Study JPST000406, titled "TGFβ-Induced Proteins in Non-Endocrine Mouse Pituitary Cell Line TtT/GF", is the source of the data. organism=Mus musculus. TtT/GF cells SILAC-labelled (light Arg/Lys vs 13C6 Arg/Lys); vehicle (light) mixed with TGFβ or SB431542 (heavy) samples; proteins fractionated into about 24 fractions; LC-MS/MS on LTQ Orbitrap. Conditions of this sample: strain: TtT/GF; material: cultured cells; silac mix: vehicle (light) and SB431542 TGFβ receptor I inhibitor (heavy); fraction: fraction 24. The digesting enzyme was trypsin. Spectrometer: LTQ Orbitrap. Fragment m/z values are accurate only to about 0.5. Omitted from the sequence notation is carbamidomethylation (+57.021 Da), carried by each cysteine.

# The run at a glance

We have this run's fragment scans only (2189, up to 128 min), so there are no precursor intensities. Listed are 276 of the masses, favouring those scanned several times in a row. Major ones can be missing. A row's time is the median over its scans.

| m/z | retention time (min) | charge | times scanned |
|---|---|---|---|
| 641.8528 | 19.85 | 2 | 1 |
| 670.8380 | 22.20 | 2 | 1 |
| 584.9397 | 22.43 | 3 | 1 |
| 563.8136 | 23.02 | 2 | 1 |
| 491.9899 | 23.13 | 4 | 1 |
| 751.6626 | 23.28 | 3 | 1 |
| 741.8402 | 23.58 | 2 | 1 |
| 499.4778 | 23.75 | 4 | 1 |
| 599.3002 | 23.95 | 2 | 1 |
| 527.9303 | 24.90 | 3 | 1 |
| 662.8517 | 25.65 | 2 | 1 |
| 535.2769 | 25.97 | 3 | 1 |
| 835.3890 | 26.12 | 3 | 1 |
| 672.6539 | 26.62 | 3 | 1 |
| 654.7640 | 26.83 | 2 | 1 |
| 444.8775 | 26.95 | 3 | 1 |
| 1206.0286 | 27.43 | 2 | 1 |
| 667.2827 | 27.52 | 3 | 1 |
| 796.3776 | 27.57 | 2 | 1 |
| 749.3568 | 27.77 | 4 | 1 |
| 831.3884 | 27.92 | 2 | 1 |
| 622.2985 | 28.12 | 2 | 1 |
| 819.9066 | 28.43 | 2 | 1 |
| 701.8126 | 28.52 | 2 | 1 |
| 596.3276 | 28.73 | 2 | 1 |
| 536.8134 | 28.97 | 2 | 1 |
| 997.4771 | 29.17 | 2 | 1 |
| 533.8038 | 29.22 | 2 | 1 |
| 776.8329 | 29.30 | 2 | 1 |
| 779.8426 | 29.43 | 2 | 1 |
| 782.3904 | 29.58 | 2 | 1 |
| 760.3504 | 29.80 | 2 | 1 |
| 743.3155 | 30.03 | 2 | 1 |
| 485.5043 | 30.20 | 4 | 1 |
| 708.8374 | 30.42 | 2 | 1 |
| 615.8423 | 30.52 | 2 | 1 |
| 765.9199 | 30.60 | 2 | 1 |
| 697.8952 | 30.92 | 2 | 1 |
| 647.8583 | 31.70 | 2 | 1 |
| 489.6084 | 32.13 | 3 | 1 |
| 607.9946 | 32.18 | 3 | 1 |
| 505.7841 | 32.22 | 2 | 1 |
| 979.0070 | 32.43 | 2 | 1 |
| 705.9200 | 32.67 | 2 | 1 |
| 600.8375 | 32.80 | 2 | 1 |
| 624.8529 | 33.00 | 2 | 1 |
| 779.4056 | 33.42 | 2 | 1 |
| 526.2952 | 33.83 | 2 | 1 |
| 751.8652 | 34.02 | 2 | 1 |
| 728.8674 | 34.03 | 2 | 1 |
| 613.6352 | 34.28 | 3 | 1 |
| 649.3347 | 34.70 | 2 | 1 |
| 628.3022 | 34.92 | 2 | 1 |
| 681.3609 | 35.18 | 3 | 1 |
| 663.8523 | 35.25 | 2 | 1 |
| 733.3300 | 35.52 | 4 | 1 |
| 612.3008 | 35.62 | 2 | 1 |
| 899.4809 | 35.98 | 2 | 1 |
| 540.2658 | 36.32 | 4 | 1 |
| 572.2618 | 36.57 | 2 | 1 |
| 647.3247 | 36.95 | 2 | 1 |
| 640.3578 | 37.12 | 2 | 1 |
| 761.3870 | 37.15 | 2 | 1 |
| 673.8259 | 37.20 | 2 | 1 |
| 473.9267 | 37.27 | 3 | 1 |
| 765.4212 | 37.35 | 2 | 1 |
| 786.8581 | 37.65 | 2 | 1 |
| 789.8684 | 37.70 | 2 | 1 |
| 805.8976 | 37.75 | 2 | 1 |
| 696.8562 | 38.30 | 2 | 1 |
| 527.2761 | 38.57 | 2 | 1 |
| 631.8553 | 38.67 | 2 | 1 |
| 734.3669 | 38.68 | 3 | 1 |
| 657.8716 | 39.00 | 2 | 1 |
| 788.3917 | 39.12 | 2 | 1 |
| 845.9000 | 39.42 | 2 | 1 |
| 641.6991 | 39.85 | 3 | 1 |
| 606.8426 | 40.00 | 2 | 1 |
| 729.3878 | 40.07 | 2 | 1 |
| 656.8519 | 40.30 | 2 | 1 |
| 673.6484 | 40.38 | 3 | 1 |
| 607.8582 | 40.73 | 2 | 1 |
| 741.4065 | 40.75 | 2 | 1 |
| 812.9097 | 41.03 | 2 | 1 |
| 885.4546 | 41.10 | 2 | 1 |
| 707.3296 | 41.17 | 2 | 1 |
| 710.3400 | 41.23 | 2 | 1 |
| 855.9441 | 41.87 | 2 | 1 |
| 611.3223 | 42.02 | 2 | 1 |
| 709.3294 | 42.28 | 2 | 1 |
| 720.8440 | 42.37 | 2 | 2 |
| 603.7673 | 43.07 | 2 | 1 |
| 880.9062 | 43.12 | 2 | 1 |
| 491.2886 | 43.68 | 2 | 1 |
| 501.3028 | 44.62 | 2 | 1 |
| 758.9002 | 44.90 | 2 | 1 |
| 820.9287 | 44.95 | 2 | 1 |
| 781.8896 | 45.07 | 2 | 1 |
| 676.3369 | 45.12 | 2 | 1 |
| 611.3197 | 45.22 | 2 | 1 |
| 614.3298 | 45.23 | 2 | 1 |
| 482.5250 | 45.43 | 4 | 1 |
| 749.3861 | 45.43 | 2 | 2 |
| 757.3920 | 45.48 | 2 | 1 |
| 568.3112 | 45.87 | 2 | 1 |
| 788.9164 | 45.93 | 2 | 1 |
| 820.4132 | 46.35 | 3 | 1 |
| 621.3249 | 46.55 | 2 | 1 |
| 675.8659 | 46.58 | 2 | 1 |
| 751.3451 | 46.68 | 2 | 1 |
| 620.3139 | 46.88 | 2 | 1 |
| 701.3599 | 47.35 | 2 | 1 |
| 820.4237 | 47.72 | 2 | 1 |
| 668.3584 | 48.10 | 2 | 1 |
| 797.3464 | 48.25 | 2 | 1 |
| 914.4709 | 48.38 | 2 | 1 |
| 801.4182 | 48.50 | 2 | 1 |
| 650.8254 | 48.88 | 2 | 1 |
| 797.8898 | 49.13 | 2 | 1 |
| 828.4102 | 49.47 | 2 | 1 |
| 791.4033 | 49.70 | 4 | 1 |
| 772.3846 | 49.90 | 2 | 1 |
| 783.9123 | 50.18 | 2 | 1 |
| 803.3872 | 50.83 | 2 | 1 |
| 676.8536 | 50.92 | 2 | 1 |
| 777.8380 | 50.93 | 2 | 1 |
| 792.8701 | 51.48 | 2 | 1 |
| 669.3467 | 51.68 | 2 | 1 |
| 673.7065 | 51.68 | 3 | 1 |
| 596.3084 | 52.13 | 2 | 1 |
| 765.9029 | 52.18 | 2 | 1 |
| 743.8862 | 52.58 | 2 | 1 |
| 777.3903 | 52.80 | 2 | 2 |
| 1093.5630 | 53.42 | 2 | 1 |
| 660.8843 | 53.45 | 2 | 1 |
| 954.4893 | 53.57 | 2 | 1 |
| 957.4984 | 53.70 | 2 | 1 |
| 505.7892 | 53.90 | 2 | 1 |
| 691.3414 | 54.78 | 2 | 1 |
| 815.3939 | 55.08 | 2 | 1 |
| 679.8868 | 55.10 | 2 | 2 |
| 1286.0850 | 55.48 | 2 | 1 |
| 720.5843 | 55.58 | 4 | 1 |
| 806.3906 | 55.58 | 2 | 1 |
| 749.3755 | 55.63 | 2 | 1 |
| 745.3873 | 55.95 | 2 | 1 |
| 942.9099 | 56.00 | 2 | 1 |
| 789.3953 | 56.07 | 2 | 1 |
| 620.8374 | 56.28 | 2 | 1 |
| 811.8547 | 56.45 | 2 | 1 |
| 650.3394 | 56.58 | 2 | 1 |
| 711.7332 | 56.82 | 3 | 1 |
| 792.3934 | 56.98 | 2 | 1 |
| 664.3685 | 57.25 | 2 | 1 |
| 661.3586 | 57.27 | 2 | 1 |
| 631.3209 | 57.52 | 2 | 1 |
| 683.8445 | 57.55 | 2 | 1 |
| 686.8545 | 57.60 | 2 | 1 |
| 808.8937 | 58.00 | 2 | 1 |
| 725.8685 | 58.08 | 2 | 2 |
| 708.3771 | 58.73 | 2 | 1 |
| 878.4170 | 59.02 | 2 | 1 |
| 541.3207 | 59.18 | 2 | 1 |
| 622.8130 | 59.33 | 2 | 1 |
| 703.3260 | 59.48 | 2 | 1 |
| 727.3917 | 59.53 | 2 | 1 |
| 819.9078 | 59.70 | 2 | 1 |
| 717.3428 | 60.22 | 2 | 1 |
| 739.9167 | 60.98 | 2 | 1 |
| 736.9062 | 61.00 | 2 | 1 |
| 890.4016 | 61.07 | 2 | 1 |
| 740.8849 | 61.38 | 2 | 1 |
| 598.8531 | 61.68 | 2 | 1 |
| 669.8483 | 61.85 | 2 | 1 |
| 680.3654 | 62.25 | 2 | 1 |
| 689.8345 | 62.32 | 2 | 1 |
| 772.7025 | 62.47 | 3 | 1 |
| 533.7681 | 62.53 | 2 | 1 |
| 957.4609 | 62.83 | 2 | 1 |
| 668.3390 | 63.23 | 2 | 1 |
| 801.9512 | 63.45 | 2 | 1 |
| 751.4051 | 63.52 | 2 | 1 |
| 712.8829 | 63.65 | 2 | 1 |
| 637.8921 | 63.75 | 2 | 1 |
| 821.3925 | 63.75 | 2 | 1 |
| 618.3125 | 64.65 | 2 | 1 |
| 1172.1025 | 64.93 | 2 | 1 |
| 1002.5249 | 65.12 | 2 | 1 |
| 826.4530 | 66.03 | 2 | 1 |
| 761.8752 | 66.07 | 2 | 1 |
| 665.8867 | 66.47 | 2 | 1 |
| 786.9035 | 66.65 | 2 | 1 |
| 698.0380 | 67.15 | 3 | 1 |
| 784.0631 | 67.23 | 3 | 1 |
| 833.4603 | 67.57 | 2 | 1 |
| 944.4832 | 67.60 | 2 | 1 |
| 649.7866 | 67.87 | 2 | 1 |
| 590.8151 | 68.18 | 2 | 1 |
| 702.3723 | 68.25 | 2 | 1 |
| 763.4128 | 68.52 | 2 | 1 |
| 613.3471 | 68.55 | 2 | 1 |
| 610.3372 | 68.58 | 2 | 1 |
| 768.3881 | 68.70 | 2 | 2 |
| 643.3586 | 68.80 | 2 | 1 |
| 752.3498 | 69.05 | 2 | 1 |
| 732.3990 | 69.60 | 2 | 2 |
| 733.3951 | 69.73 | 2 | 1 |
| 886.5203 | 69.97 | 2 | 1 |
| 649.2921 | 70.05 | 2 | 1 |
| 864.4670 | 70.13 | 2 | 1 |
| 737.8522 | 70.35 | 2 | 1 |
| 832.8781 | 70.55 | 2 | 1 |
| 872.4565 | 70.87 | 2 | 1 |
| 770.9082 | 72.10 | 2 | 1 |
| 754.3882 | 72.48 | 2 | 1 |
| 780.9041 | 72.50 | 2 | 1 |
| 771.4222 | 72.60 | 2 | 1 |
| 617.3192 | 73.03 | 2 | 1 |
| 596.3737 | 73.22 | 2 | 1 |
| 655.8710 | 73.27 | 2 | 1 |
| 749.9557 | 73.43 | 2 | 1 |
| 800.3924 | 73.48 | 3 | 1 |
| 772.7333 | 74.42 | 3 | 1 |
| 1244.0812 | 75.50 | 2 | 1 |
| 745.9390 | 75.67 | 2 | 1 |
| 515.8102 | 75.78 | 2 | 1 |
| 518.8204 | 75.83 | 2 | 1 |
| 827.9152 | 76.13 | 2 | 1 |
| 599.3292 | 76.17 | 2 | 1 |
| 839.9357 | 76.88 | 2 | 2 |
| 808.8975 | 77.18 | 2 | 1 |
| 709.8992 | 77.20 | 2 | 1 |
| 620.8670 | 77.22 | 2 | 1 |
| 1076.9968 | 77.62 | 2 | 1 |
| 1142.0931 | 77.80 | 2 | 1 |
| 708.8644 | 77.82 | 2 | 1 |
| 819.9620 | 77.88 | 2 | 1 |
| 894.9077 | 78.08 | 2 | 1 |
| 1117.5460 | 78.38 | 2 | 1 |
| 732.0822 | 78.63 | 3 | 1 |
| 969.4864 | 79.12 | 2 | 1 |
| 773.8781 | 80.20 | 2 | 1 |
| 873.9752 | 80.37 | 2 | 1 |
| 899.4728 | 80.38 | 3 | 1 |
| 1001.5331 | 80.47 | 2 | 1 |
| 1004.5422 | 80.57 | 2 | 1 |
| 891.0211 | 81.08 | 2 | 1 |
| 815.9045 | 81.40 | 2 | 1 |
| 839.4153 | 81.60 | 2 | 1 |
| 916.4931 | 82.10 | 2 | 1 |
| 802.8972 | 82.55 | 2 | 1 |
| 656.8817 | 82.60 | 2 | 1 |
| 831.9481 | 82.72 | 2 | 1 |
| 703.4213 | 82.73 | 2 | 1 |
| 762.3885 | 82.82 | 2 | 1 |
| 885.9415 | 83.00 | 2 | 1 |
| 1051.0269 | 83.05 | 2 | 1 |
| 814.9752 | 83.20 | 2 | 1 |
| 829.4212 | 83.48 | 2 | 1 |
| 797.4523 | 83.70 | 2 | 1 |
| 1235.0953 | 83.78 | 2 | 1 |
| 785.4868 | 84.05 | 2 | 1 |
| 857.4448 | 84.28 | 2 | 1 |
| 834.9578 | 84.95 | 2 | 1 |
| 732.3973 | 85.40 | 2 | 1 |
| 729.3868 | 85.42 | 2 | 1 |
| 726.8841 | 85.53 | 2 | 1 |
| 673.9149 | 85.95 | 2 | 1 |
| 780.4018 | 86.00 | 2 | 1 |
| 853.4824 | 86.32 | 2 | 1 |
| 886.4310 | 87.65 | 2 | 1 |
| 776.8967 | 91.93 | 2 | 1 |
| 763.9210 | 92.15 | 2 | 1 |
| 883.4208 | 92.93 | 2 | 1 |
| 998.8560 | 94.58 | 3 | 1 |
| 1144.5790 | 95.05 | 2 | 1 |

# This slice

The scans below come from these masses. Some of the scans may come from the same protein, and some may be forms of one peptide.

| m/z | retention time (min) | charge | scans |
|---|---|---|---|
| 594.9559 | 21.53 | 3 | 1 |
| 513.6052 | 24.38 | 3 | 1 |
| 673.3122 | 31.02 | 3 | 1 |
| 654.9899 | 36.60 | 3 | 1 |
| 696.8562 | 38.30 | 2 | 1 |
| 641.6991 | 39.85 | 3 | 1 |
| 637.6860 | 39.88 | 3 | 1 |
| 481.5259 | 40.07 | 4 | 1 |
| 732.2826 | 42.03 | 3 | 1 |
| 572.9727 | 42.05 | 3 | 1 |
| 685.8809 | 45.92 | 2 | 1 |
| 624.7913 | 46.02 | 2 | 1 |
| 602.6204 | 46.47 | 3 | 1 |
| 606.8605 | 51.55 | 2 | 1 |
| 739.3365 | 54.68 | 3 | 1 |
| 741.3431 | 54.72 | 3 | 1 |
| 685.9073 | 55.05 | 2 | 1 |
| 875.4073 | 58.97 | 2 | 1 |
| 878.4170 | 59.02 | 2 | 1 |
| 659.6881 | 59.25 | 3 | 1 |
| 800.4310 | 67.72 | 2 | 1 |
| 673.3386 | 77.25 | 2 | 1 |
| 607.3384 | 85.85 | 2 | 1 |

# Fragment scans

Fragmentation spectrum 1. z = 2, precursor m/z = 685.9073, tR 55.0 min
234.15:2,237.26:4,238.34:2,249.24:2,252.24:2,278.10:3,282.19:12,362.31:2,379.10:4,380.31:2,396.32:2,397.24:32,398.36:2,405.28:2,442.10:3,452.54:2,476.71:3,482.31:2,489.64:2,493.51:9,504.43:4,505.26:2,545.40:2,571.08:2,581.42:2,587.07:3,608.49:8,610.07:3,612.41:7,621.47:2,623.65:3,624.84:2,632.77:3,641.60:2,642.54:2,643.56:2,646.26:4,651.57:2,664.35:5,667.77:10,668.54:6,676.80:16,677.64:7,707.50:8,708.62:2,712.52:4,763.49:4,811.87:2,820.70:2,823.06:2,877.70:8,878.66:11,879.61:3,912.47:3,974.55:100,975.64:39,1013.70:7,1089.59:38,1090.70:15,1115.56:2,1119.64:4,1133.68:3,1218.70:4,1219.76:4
Labelled peaks: 252.24 [y2], 493.51 [y4], 608.49 [y5], 707.50 [y6], 877.70 [y8], 974.55 [y9], 1089.59 [y10], 545.40 [y10(2+)], 612.41 [y11(2+)], 282.19 [b2], 397.24 [b3], 664.35 [b6], 763.49 [b7], 878.66 [b8], 1119.64 [b10], 1218.70 [b11], 379.10 [b3-H2O], 646.26 [b6-H2O], 676.80 [prec-H2O(2+)], 398.36 [b3 13C], 708.62 [y6 13C], 879.61 [b8 13C], 975.64 [y9 13C], 1090.70 [y10 13C]
Candidate: FK(+6.02)DPGLVDQLVK(+6.02) (0.99)
Source protein: Serine--tRNA ligase, cytoplasmic (Sars1, P26638)

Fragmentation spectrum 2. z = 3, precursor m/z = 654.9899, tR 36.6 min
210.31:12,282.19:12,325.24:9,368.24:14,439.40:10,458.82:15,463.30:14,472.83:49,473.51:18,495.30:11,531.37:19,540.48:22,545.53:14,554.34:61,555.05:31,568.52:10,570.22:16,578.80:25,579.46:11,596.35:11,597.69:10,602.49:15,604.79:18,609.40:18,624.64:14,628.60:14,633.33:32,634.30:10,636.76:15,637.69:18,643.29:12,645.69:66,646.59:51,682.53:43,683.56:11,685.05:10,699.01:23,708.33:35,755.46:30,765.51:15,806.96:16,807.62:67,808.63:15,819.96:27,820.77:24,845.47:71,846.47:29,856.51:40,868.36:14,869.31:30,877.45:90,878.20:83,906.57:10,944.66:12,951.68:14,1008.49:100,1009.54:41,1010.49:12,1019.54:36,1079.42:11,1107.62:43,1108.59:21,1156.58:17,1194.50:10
Labelled peaks: 210.31 [y2], 325.24 [y3], 755.46 [y7], 856.51 [y8], 1019.54 [y9], 1156.58 [y10], 578.80 [y10(2+)], 628.60 [y11(2+)], 609.40 [b5], 708.33 [b6], 807.62 [b7], 944.66 [b8], 472.83 [b8(2+)], 1107.62 [b9], 554.34 [b9(2+)], 633.33 [b11(2+)], 699.01 [b12(2+)], 819.96 [b14(2+)], 877.45 [b15(2+)], 545.53 [b9-H2O(2+)], 1108.59 [b9 13C]
Candidate: R(+6.02)GQTCVVHYTGMLEDGK(+6.02) (0.99)
Source protein: Peptidyl-prolyl cis-trans isomerase FKBP1A (Fkbp1a, P26883)

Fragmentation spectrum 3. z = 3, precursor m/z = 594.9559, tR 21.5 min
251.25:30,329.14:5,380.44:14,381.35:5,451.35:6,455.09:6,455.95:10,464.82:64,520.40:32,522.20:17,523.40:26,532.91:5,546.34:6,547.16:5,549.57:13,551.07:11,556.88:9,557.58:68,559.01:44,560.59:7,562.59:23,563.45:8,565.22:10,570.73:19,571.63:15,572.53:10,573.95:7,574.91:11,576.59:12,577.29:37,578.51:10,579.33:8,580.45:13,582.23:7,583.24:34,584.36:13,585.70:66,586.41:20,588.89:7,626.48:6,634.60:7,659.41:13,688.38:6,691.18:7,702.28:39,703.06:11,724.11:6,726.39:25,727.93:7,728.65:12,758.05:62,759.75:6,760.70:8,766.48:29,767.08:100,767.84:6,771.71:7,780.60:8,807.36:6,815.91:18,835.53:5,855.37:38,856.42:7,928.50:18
Labelled peaks: 522.20 [y5], 659.41 [y6], 760.70 [y7], 928.50 [y9], 464.82 [y9(2+)], 702.28 [y13(2+)], 767.08 [y14(2+)], 835.53 [y15(2+)], 557.58 [y15(3+)], 251.25 [b2], 380.44 [b3], 726.39 [b6], 855.37 [b7], 688.38 [b12(2+)], 724.11 [b13(2+)], 780.60 [b14(2+)], 815.91 [b15(2+)], 455.95 [y9-H2O(2+)], 381.35 [b3 13C], 856.42 [b7 13C]
Candidate: IHEGCEEPATHNALAK(+6.02) (0.99)
Source protein: Clathrin heavy chain 1 (Cltc, Q68FD5)

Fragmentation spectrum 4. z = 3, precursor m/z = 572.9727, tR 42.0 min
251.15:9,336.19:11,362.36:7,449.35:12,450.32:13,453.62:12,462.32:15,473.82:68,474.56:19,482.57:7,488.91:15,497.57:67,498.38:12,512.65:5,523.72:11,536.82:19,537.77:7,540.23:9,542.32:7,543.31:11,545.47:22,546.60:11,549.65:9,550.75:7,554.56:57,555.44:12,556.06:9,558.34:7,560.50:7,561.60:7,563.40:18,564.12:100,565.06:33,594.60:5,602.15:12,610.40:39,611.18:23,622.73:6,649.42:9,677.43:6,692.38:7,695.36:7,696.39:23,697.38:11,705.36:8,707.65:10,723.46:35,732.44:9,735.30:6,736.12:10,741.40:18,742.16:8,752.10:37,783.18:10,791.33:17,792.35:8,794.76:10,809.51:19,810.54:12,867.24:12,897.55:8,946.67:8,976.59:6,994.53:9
Labelled peaks: 610.40 [y5], 723.46 [y6], 362.36 [y6(2+)], 752.10 [y13(2+)], 462.32 [b8(2+)], 994.53 [b9], 554.56 [b10(2+)], 732.44 [b13(2+)], 783.18 [b14(2+)], 976.59 [b9-H2O], 545.47 [b10-H2O(2+)], 497.57 [y4 or b9(2+)]
Candidate: TLSHPQQMALLDQTK(+6.02) (0.99)
Source protein: Talin-1 (Tln1, P26039)

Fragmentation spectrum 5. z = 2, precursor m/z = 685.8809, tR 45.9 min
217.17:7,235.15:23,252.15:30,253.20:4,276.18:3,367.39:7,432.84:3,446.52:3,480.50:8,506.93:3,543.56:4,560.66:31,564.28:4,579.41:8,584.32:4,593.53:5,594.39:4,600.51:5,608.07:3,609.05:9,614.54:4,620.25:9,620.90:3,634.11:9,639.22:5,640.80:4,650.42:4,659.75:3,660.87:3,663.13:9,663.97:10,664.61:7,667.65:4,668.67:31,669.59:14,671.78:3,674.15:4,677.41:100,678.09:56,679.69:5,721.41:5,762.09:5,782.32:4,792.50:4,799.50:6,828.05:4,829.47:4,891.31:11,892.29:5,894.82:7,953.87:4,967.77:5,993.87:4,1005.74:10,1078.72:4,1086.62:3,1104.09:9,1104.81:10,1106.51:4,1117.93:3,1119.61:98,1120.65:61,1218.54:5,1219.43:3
Labelled peaks: 367.39 [y3], 480.50 [y4], 579.41 [y5], 650.42 [y6], 1119.61 [y10], 560.66 [y10(2+)], 252.15 [b2], 721.41 [b6], 792.50 [b7], 891.31 [b8], 1005.74 [y9-NH3], 620.25 [y11-H2O(2+)], 235.15 [b2-NH3], 1086.62 [b10-NH3], 892.29 [b8 13C], 1120.65 [y10 13C]
Candidate: NHPQMIAVLVDK(+6.02) (0.99)
Source protein: Nuclear cap-binding protein subunit 1 (Ncbp1, Q3UYV9)

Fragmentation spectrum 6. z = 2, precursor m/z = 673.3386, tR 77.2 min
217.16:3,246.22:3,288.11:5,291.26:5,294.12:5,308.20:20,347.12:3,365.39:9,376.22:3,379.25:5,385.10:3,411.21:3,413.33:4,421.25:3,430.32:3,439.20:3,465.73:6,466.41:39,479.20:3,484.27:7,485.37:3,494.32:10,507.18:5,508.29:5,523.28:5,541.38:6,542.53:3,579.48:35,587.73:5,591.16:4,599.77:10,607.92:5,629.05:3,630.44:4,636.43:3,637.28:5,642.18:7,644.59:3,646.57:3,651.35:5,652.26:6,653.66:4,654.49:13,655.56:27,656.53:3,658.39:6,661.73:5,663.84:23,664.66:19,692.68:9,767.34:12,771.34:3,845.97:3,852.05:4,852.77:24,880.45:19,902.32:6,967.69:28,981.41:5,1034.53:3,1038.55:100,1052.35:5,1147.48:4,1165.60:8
Labelled peaks: 365.39 [y3], 466.41 [y4], 579.48 [y5], 692.68 [y6], 852.77 [y7], 967.69 [y8], 1038.55 [y9], 599.77 [y10(2+)], 308.20 [b2], 379.25 [b3], 494.32 [b4], 767.34 [b6], 880.45 [b7], 1165.60 [b10], 1034.53 [b9-H2O]
Candidate: FCADCIITALR(+6.02) (0.99)
Source protein: E3 ubiquitin-protein ligase RING2 (Rnf2, Q9CQJ4)

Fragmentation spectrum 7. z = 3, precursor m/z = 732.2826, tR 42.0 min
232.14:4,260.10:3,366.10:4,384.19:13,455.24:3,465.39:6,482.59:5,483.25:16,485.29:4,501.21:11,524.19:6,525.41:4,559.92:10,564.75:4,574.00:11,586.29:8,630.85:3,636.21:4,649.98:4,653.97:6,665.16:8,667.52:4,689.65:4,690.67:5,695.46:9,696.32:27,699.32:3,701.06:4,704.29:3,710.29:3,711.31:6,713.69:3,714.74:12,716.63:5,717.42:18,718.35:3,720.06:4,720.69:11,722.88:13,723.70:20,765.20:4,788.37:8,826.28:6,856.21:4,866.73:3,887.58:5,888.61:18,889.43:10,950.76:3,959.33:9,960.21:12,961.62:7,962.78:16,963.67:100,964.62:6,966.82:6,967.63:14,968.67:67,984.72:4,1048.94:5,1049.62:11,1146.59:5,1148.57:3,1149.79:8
Labelled peaks: 485.29 [y4], 586.29 [y5], 717.42 [y6], 788.37 [y7], 889.43 [y8], 1148.57 [y10], 888.61 [y15(2+)], 968.67 [y16(2+)], 260.10 [b2], 524.19 [b8(2+)], 1146.59 [b9], 574.00 [b9(2+)], 653.97 [b10(2+)], 704.29 [b11(2+)], 699.32 [y6-H2O], 695.46 [b11-H2O(2+)], 232.14 [a2], 718.35 [y6 13C]
Candidate: CVCSCGHWVCTAMTCDGK(+6.02) (0.99)
Source protein: Follistatin-related protein 1 (Fstl1, Q62356)

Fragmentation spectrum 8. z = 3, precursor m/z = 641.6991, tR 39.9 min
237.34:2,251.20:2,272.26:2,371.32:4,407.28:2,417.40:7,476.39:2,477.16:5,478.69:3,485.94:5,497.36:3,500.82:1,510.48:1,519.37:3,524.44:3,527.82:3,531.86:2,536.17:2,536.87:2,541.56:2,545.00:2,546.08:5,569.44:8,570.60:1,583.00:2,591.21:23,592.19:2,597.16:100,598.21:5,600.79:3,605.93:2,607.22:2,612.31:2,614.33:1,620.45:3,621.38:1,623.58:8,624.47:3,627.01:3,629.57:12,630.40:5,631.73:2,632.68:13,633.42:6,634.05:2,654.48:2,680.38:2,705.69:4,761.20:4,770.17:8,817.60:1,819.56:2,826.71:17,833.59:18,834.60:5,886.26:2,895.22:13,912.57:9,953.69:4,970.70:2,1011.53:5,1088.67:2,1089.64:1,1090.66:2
Labelled peaks: 524.44 [y4], 623.58 [y5], 833.59 [y7], 417.40 [y7(2+)], 485.94 [y8(2+)], 705.69 [y12(2+)], 770.17 [y13(2+)], 826.71 [y14(2+)], 895.22 [y15(2+)], 597.16 [y15(3+)], 272.26 [b2], 371.32 [b6(2+)], 953.69 [b8], 497.36 [b4-NH3], 624.47 [y5 13C], 834.60 [y7 13C]
Candidate: K(+6.02)HLEINPDHPIVETLR(+6.02) (0.99)
Source protein: Heat shock protein HSP 90-beta (Hsp90ab1, P11499)

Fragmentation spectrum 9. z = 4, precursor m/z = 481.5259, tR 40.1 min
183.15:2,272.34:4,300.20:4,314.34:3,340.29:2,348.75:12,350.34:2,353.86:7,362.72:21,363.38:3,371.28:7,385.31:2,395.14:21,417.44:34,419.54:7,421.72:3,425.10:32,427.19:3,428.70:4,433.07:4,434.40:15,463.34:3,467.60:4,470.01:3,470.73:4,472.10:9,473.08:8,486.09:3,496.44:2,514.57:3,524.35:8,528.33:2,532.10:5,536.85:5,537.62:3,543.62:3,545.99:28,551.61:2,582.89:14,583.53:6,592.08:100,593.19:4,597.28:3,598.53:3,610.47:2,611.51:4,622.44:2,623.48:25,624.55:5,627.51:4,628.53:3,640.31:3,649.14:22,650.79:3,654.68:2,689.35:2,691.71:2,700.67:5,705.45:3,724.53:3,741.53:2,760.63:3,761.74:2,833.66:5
Same neutral mass as scan 8, in a different charge state and at about the same time. The peaks in common include scan 8's b2, y4, y5, y7, y7(2+) and y12(2+).
Labelled peaks: 524.35 [y4], 623.48 [y5], 833.66 [y7], 417.44 [y7(2+)], 592.08 [y10(2+)], 649.14 [y11(2+)], 705.45 [y12(2+)], 272.34 [b2], 385.31 [b3], 627.51 [b5], 741.53 [b6], 545.99 [b9(2+)], 434.40 [b11(3+)], 582.89 [y10-H2O(2+)], 395.14 [y3 or y10(3+)], 624.55 [y5 13C]
Candidate: K(+6.02)HLEINPDHPIVETLR(+6.02) (0.99)
Source protein: Heat shock protein HSP 90-beta (Hsp90ab1, P11499)

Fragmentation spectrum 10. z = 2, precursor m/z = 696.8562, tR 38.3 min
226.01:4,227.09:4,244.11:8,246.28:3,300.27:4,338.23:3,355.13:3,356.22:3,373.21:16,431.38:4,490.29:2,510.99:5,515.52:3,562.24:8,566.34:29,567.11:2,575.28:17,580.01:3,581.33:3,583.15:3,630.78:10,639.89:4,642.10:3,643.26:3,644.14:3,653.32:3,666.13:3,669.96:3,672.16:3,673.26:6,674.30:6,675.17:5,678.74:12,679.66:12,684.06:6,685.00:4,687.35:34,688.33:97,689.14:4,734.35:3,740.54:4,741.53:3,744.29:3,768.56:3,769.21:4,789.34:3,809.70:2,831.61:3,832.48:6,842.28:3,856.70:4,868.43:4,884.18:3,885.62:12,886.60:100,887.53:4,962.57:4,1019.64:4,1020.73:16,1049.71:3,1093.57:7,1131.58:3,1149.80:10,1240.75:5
Labelled peaks: 300.27 [y2], 431.38 [y3], 562.24 [y4], 886.60 [y7], 1020.73 [y8], 1149.80 [y9], 575.28 [y9(2+)], 244.11 [b2], 373.21 [b3], 831.61 [b7], 962.57 [b8], 1093.57 [b9], 1240.75 [b10], 566.34 [y9-H2O(2+)], 630.78 [y10-H2O(2+)], 355.13 [b3-H2O], 490.29 [b4-NH3], 688.33 [prec-H2O(2+)], 887.53 [y7 13C]
Candidate: NEEK(+6.02)PVQMMFK(+6.02) (0.99)
Source protein: Serpin B6 (Serpinb6, Q60854)

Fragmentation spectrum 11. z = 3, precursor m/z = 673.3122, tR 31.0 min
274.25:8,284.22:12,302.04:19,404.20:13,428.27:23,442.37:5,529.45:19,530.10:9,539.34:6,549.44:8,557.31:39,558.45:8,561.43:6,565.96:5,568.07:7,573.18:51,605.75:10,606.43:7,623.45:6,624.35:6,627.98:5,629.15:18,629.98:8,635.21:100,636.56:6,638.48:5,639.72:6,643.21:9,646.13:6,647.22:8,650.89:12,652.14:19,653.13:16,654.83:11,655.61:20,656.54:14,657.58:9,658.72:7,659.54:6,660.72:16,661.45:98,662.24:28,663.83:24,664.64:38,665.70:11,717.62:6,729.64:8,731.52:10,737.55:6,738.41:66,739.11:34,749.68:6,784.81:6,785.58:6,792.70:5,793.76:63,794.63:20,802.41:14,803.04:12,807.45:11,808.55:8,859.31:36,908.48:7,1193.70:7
Labelled peaks: 428.27 [y3], 557.31 [y4], 807.45 [y6], 908.48 [y7], 605.75 [y10(2+)], 738.41 [y12(2+)], 802.41 [y13(2+)], 859.31 [y14(2+)], 573.18 [y14(3+)], 635.21 [y15(3+)], 302.04 [b2], 731.52 [b12(2+)], 539.34 [y4-H2O], 284.22 [b2-H2O], 274.25 [a2], 404.20 [y6(2+) or y10(3+)], 558.45 [y4 13C]
Candidate: DWIQHQNTSTHIESCR(+6.02) (0.99)
Source protein: Zinc finger protein 638 (Znf638, Q61464)

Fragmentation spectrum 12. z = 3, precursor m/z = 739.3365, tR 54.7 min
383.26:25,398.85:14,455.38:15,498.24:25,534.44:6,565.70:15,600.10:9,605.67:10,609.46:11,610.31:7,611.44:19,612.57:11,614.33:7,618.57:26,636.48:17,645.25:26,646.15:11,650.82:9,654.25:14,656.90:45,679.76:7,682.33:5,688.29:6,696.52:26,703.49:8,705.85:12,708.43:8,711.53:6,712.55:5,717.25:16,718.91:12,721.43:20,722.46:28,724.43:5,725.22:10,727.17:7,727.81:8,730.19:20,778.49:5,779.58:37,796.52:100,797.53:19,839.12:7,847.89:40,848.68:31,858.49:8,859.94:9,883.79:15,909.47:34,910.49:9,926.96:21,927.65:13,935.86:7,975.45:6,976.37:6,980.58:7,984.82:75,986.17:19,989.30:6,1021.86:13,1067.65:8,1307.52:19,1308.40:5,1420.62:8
Labelled peaks: 383.26 [y3], 498.24 [y4], 611.44 [y5], 796.52 [y7], 398.85 [y7(2+)], 909.47 [y8], 455.38 [y8(2+)], 980.58 [y9], 1067.65 [y10], 534.44 [y10(2+)], 614.33 [y11(2+)], 679.76 [y12(2+)], 779.58 [y14(2+)], 847.89 [y15(2+)], 565.70 [y15(3+)], 883.79 [y16(2+)], 926.96 [y17(2+)], 984.82 [y18(2+)], 656.90 [y18(3+)], 705.85 [y19(3+)], 858.49 [b8], 989.30 [b9], 1307.52 [b12], 654.25 [b12(2+)], 1420.62 [b13], 859.94 [b16(2+)], 986.17 [b18(2+)], 1021.86 [b19(2+)], 721.43 [y6-H2O], 722.46 [y6-NH3], 778.49 [y7-H2O], 839.12 [y15-H2O(2+)], 975.45 [y18-H2O(2+)], 645.25 [b12-H2O(2+)], 618.57 [y17(3+) or b11(2+)], 730.19 [b7 or b14-H2O(2+)], 797.53 [y7 13C], 910.49 [y8 13C], 1308.40 [b12 13C]
Candidate: TFDSAHAQMCSAIGQLDHAR (0.99)
Source protein: Protein PML (Pml, Q60953)

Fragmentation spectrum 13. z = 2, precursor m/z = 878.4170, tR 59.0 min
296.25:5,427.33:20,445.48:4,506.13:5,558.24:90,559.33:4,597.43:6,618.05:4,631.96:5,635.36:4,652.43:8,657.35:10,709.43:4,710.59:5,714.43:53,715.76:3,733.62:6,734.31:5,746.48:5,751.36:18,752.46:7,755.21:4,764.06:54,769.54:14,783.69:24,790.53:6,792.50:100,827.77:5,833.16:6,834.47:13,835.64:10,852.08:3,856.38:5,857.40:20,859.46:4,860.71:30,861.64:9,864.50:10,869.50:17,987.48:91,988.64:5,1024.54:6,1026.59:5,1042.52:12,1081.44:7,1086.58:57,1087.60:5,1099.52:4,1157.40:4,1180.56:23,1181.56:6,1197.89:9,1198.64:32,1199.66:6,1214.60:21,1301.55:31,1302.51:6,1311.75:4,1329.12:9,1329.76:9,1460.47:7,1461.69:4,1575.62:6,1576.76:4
Labelled peaks: 296.25 [y2], 427.33 [y3], 558.24 [y4], 657.35 [y5], 714.43 [y6], 987.48 [y8], 1086.58 [y9], 1214.60 [y10], 1301.55 [y11], 764.06 [y13(2+)], 792.50 [y14(2+)], 769.54 [b8], 1042.52 [b10], 1099.52 [b11], 1198.64 [b12], 1329.76 [b13], 1575.62 [b15], 856.38 [y7-H2O], 857.40 [y7-NH3], 783.69 [y14-H2O(2+)], 652.43 [b7-H2O], 751.36 [b8-H2O], 864.50 [b9-H2O], 1024.54 [b10-H2O], 1180.56 [b12-H2O], 1311.75 [b13-H2O], 869.50 [prec-H2O(2+)], 559.33 [y4 13C], 988.64 [y8 13C], 1087.60 [y9 13C], 1199.66 [b12 13C], 1302.51 [y11 13C], 1576.76 [b15 13C]
Candidate: TAGPQSQVLCGVMMDR(+6.02) (0.99)
Source protein: Alpha-adducin (Add1, Q9QYC0)

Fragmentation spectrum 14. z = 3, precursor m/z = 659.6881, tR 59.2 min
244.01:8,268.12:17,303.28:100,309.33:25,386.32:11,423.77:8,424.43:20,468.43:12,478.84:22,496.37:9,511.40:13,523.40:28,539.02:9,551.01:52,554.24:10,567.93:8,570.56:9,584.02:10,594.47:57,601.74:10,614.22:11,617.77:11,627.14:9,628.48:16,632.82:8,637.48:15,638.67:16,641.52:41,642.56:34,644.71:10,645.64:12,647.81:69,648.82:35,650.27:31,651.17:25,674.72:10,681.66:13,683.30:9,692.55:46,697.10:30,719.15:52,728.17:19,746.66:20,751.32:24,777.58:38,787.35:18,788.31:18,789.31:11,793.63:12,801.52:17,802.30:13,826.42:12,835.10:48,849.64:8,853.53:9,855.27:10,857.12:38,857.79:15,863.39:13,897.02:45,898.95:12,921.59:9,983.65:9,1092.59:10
Labelled peaks: 309.33 [y3], 424.43 [y4], 523.40 [y5], 594.47 [y6], 793.63 [y8], 478.84 [y9(2+)], 628.48 [y12(2+)], 697.10 [y13(2+)], 746.66 [y14(2+)], 853.53 [y16(2+)], 897.02 [y17(2+)], 244.01 [b5(2+)], 511.40 [b10(2+)], 692.55 [b13(2+)], 728.17 [b14(2+)], 777.58 [b15(2+)], 835.10 [b16(2+)], 468.43 [b5-H2O], 584.02 [b11-H2O(2+)], 719.15 [b14-H2O(2+)]
Candidate: LASTLVHLGEYQAAVDGAR(+6.02) (0.99)
Source protein: Clathrin heavy chain 1 (Cltc, Q68FD5)

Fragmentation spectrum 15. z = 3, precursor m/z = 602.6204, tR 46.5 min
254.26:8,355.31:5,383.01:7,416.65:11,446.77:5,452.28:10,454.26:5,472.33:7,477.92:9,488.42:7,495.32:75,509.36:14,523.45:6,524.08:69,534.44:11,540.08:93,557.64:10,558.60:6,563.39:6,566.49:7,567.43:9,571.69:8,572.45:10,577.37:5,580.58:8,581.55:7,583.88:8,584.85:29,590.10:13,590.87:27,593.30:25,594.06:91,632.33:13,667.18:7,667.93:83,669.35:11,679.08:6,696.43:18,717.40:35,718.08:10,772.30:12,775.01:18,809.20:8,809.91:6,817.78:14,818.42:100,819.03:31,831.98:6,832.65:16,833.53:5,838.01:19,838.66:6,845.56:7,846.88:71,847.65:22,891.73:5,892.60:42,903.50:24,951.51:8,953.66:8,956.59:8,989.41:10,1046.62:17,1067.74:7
Labelled peaks: 669.35 [y5], 832.65 [y6], 632.33 [y10(2+)], 667.93 [y11(2+)], 717.40 [y12(2+)], 775.01 [y13(2+)], 818.42 [y14(2+)], 846.88 [y15(2+)], 472.33 [b5], 838.01 [y15-H2O(2+)], 355.31 [b4-H2O], 454.26 [b5-H2O], 772.30 [b8-H2O], 956.59 [b10-H2O], 452.28 [b9(2+) or y7(2+)], 903.50 [y7 or b9], 833.53 [y6 13C]
Candidate: LGSDVACSLAYTDYHK(+6.02) (0.99)
Source protein: 2-hydroxyacyl-CoA lyase 2 (Ilvbl, Q8BU33)

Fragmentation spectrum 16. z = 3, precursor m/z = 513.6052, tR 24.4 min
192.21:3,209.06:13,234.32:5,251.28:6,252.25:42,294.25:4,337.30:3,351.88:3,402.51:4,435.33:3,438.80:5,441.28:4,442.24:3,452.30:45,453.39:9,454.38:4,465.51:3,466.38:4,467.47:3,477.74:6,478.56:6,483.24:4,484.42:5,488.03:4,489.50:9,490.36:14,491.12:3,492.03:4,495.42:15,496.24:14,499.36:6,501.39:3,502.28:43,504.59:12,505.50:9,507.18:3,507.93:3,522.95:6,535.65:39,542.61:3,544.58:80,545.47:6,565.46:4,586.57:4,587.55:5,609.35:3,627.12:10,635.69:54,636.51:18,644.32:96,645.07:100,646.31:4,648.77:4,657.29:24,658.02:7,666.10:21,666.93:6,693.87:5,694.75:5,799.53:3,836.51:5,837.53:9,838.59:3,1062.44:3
Labelled peaks: 252.25 [y2], 495.42 [y4], 837.53 [y7], 488.03 [y8(2+)], 544.58 [y9(2+)], 666.10 [y11(2+)], 490.36 [y12(3+)], 209.06 [b2], 337.30 [b3], 452.30 [b4], 565.46 [b5], 351.88 [b6(2+)], 466.38 [b8(2+)], 522.95 [b9(2+)], 644.32 [b11(2+)], 693.87 [b12(2+)], 657.29 [y11-H2O(2+) or y11-NH3(2+)], 453.39 [b4 13C], 838.59 [y7 13C]
Candidate: AHQDIHTQLQDVK(+6.02) (0.99)
Source protein: Golgi integral membrane protein 4 (Golim4, Q8BXA1)

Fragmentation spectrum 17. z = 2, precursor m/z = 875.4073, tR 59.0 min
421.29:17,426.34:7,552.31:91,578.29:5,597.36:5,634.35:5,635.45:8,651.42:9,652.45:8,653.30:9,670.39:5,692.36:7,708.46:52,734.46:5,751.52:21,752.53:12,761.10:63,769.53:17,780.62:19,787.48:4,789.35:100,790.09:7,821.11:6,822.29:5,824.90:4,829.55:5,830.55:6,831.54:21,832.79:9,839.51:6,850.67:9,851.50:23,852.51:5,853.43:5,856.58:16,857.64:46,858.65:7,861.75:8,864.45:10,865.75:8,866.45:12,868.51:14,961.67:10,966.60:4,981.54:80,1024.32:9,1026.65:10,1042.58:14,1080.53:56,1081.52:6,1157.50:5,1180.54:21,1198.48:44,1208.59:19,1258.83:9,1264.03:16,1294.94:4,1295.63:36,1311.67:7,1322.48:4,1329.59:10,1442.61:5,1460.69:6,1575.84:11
Against scan 13, the neutral mass is about 6.02 Da lighter. Recurring here: scan 13's b8, b10, b12, b13 and b15. Shifted by that mass: that scan's y3 to 421.29, y4 to 552.31, y5 to 651.42, y6 to 708.46, y8 to 981.54.
Labelled peaks: 421.29 [y3], 552.31 [y4], 651.42 [y5], 708.46 [y6], 868.51 [y7], 981.54 [y8], 1080.53 [y9], 1208.59 [y10], 1295.63 [y11], 761.10 [y13(2+)], 789.35 [y14(2+)], 824.90 [y15(2+)], 670.39 [b7], 769.53 [b8], 1042.58 [b10], 1198.48 [b12], 1329.59 [b13], 1460.69 [b14], 1575.84 [b15], 634.35 [y5-NH3], 780.62 [y14-H2O(2+)], 653.30 [b7-NH3], 751.52 [b8-H2O], 864.45 [b9-H2O], 1311.67 [b13-H2O], 1442.61 [b14-H2O], 866.45 [prec-H2O(2+)], 752.53 [b8-H2O 13C]
Candidate: TAGPQSQVLCGVMMDR (0.99)
Source protein: Alpha-adducin (Add1, Q9QYC0)

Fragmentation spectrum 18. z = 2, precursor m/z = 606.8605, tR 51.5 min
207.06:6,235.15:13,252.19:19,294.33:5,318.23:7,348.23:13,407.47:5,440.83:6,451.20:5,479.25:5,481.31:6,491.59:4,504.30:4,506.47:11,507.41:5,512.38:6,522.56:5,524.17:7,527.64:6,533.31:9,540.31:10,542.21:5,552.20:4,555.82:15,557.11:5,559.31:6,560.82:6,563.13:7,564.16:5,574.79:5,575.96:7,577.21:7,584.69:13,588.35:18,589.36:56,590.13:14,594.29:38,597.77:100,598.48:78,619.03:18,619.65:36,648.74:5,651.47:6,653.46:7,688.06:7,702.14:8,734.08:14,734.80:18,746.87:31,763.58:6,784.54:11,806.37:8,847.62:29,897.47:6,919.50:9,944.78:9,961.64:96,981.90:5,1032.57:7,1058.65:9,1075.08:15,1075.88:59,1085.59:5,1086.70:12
Labelled peaks: 294.33 [y2], 407.47 [y3], 506.47 [y4], 619.65 [y5], 847.62 [y7], 961.64 [y8], 1075.88 [y9], 252.19 [b2], 479.25 [b4], 594.29 [b5], 806.37 [b7], 919.50 [b8], 1032.57 [b9], 1058.65 [y9-NH3], 235.15 [b2-NH3], 348.23 [b3-H2O], 451.20 [a4], 597.77 [prec-H2O(2+)]
Candidate: HNNLDLVIIR(+6.02) (0.99)
Source protein: Isocitrate dehydrogenase [NAD] subunit, mitochondrial (Idh3b, Q91VA7)

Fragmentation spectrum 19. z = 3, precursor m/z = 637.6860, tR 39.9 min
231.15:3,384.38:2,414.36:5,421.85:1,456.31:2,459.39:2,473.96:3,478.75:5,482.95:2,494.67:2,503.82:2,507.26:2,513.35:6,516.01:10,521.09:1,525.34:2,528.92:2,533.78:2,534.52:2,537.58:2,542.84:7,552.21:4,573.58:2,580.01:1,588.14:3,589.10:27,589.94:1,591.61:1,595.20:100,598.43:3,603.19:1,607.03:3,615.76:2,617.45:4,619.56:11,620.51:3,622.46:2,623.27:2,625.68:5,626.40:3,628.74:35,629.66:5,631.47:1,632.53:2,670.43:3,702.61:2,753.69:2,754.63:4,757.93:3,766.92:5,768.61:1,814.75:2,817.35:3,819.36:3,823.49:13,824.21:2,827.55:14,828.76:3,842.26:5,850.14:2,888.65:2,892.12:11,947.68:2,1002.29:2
Labelled peaks: 617.45 [y5], 827.55 [y7], 414.36 [y7(2+)], 482.95 [y8(2+)], 589.10 [y10(2+)], 702.61 [y12(2+)], 766.92 [y13(2+)], 823.49 [y14(2+)], 892.12 [y15(2+)], 595.20 [y15(3+)], 542.84 [b9(2+)]
Candidate: KHLEINPDHPIVETLR (0.99)
Source protein: Heat shock protein HSP 90-beta (Hsp90ab1, P11499)

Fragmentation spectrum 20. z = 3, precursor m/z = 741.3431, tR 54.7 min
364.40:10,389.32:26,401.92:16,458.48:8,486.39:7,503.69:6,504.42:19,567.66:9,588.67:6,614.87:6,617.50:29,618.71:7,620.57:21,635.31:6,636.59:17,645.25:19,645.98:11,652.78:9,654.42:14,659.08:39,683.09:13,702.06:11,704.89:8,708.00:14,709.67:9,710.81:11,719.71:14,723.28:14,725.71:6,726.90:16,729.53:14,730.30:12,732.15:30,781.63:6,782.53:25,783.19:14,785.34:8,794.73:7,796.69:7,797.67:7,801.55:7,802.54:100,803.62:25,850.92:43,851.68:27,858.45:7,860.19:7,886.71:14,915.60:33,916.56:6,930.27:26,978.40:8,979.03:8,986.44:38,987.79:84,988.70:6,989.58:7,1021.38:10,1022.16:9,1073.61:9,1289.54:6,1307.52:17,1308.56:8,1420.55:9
Relative to scan 12, the neutral mass is about 6.02 Da heavier. Shared peaks include scan 12's b8, b9, b12, b12(2+), b13, b16(2+) and b19(2+). Shifted by that mass, divided by the ion's charge: that scan's y3 to 389.32, y4 to 504.42, y7 to 802.54, y7(2+) to 401.92, y8 to 915.60.
Labelled peaks: 389.32 [y3], 504.42 [y4], 802.54 [y7], 401.92 [y7(2+)], 915.60 [y8], 458.48 [y8(2+)], 1073.61 [y10], 683.09 [y12(2+)], 782.53 [y14(2+)], 850.92 [y15(2+)], 886.71 [y16(2+)], 930.27 [y17(2+)], 620.57 [y17(3+)], 987.79 [y18(2+)], 708.00 [y19(3+)], 858.45 [b8], 989.58 [b9], 1307.52 [b12], 654.42 [b12(2+)], 1420.55 [b13], 710.81 [b13(2+)], 860.19 [b16(2+)], 1021.38 [b19(2+)], 486.39 [y4-H2O], 1289.54 [b12-H2O], 617.50 [y5 or y11(2+)], 659.08 [y18(3+) or b6], 702.06 [b13-H2O(2+) or y19-H2O(3+)], 916.56 [y8 13C], 1308.56 [b12 13C]
Candidate: TFDSAHAQMCSAIGQLDHAR(+6.02) (0.99)
Source protein: Protein PML (Pml, Q60953)

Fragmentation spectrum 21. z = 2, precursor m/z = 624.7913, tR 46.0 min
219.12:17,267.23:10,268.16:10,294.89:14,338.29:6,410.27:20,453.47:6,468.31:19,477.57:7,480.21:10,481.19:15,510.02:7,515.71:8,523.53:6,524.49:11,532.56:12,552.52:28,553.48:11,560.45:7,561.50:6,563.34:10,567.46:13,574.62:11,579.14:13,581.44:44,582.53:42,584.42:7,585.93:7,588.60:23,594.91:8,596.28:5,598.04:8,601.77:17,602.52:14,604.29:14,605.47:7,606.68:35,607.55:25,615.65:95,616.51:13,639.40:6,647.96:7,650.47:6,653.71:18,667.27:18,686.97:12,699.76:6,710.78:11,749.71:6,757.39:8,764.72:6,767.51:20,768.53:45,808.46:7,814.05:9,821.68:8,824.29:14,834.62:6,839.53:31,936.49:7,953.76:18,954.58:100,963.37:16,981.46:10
Labelled peaks: 468.31 [y4], 768.53 [y6], 839.53 [y7], 954.58 [y8], 410.27 [b3], 481.19 [b4], 667.27 [b5], 981.46 [b8], 936.49 [y8-H2O], 963.37 [b8-H2O], 267.23 [a2], 639.40 [a5], 615.65 [prec-H2O(2+)]
Candidate: YMDAWNTVSR(+6.02) (0.99)
Source protein: Mitochondrial import inner membrane translocase subunit Tim13 (Timm13, P62075)

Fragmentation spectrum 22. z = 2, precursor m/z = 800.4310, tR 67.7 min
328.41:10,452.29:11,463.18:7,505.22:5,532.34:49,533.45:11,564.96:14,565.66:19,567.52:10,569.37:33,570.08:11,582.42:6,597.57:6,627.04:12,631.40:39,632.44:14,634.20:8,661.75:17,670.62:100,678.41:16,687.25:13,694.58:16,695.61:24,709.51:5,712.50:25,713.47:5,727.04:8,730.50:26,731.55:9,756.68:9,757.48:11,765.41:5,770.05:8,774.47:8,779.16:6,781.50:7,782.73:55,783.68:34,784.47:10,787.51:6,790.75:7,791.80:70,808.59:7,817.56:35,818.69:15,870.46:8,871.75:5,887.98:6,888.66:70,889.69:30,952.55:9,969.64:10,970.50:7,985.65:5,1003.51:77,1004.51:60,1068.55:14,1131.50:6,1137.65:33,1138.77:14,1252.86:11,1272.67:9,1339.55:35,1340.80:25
Labelled peaks: 328.41 [y2], 532.34 [y4], 631.40 [y5], 730.50 [y6], 817.56 [y7], 888.66 [y8], 1003.51 [y9], 1137.65 [y10], 1252.86 [y11], 627.04 [y11(2+)], 1339.55 [y12], 670.62 [y12(2+)], 727.04 [y13(2+)], 463.18 [b4], 597.57 [b5], 870.46 [b8], 969.64 [b9], 1068.55 [b10], 1272.67 [b12], 985.65 [y9-H2O], 694.58 [b6-H2O], 765.41 [b7-H2O], 952.55 [b9-NH3], 569.37 [y10(2+) or a5], 712.50 [b6 or y6-H2O], 791.80 [prec-H2O(2+)], 533.45 [y4 13C], 632.44 [y5 13C], 731.55 [y6 13C], 818.69 [y7 13C], 889.69 [y8 13C], 970.50 [b9 13C], 1004.51 [y9 13C], 1138.77 [y10 13C]
Candidate: FISDK(+6.02)DASVVGFFR(+6.02) (0.99)
Source protein: Protein disulfide-isomerase A3 (Pdia3, P27773)

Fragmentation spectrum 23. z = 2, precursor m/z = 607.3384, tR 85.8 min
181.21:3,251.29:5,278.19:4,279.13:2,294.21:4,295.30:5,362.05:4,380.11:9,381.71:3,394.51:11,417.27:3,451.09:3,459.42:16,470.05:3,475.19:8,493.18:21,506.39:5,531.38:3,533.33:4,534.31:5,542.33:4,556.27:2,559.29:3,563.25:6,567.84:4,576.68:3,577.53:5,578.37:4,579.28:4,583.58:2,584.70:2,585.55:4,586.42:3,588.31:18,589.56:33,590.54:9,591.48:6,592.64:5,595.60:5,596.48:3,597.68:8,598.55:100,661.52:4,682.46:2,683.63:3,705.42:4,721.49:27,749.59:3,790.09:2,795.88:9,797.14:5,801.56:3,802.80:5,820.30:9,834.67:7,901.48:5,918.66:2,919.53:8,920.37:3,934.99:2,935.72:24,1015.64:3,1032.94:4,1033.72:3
Labelled peaks: 181.21 [y1], 295.30 [y2], 394.51 [y3], 834.67 [y7], 935.72 [y8], 380.11 [b3], 820.30 [b7], 919.53 [b8], 278.19 [y2-NH3], 918.66 [y8-NH3], 459.42 [y8-H2O(2+)], 475.19 [b4-H2O], 588.31 [b5-H2O], 901.48 [b8-H2O], 1015.64 [b9-H2O], 251.29 [a2], 493.18 [b4 or y4], 721.49 [y6 or b6], 598.55 [prec-H2O(2+)], 920.37 [b8 13C]
Candidate: MFTLLDVVNR(+6.02) (0.99)
Source protein: Chondroitin sulfate proteoglycan 4 (Cspg4, Q8VHY0)

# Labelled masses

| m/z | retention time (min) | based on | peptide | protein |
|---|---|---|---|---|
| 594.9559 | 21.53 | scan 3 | IHEGCEEPATHNALAK(+6.02) | Cltc |
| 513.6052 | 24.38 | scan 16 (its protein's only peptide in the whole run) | AHQDIHTQLQDVK(+6.02) | Golim4 (rests on one peptide) |
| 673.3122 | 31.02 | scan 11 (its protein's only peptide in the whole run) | DWIQHQNTSTHIESCR(+6.02) | Znf638 (rests on one peptide) |
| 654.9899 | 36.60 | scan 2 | R(+6.02)GQTCVVHYTGMLEDGK(+6.02) | Fkbp1a |
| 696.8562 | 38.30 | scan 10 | NEEK(+6.02)PVQMMFK(+6.02) | Serpinb6 |
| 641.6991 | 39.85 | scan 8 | K(+6.02)HLEINPDHPIVETLR(+6.02) | Hsp90ab1 |
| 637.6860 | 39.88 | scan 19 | KHLEINPDHPIVETLR | Hsp90ab1 |
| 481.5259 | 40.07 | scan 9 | K(+6.02)HLEINPDHPIVETLR(+6.02) | Hsp90ab1 |
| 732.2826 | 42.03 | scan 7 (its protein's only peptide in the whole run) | CVCSCGHWVCTAMTCDGK(+6.02) | Fstl1 (rests on one peptide) |
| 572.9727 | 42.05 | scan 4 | TLSHPQQMALLDQTK(+6.02) | Tln1 |
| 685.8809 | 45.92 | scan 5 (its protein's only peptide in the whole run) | NHPQMIAVLVDK(+6.02) | Ncbp1 (rests on one peptide) |
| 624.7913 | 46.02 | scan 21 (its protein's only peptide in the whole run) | YMDAWNTVSR(+6.02) | Timm13 (rests on one peptide) |
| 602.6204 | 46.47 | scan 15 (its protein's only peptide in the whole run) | LGSDVACSLAYTDYHK(+6.02) | Ilvbl (rests on one peptide) |
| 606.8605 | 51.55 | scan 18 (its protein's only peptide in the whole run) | HNNLDLVIIR(+6.02) | Idh3b (rests on one peptide) |
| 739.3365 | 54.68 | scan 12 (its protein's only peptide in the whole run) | TFDSAHAQMCSAIGQLDHAR | Pml (rests on one peptide) |
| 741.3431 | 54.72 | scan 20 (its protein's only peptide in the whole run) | TFDSAHAQMCSAIGQLDHAR(+6.02) | Pml (rests on one peptide) |
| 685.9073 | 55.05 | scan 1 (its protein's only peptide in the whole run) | FK(+6.02)DPGLVDQLVK(+6.02) | Sars1 (rests on one peptide) |
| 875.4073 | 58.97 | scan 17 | TAGPQSQVLCGVMMDR | Add1 |
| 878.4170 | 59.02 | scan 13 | TAGPQSQVLCGVMMDR(+6.02) | Add1 |
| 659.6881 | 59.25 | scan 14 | LASTLVHLGEYQAAVDGAR(+6.02) | Cltc |
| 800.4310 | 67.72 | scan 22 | FISDK(+6.02)DASVVGFFR(+6.02) | Pdia3 |
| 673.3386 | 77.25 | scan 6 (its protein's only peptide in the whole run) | FCADCIITALR(+6.02) | Rnf2 (rests on one peptide) |
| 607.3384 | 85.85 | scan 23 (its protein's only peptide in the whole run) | MFTLLDVVNR(+6.02) | Cspg4 (rests on one peptide) |

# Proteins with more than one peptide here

- Scans 3 and 14: 2 peptides of Clathrin heavy chain 1 (Cltc, Q68FD5). These scans cover residues 866-881 and 1227-1245 of its 1675 residues.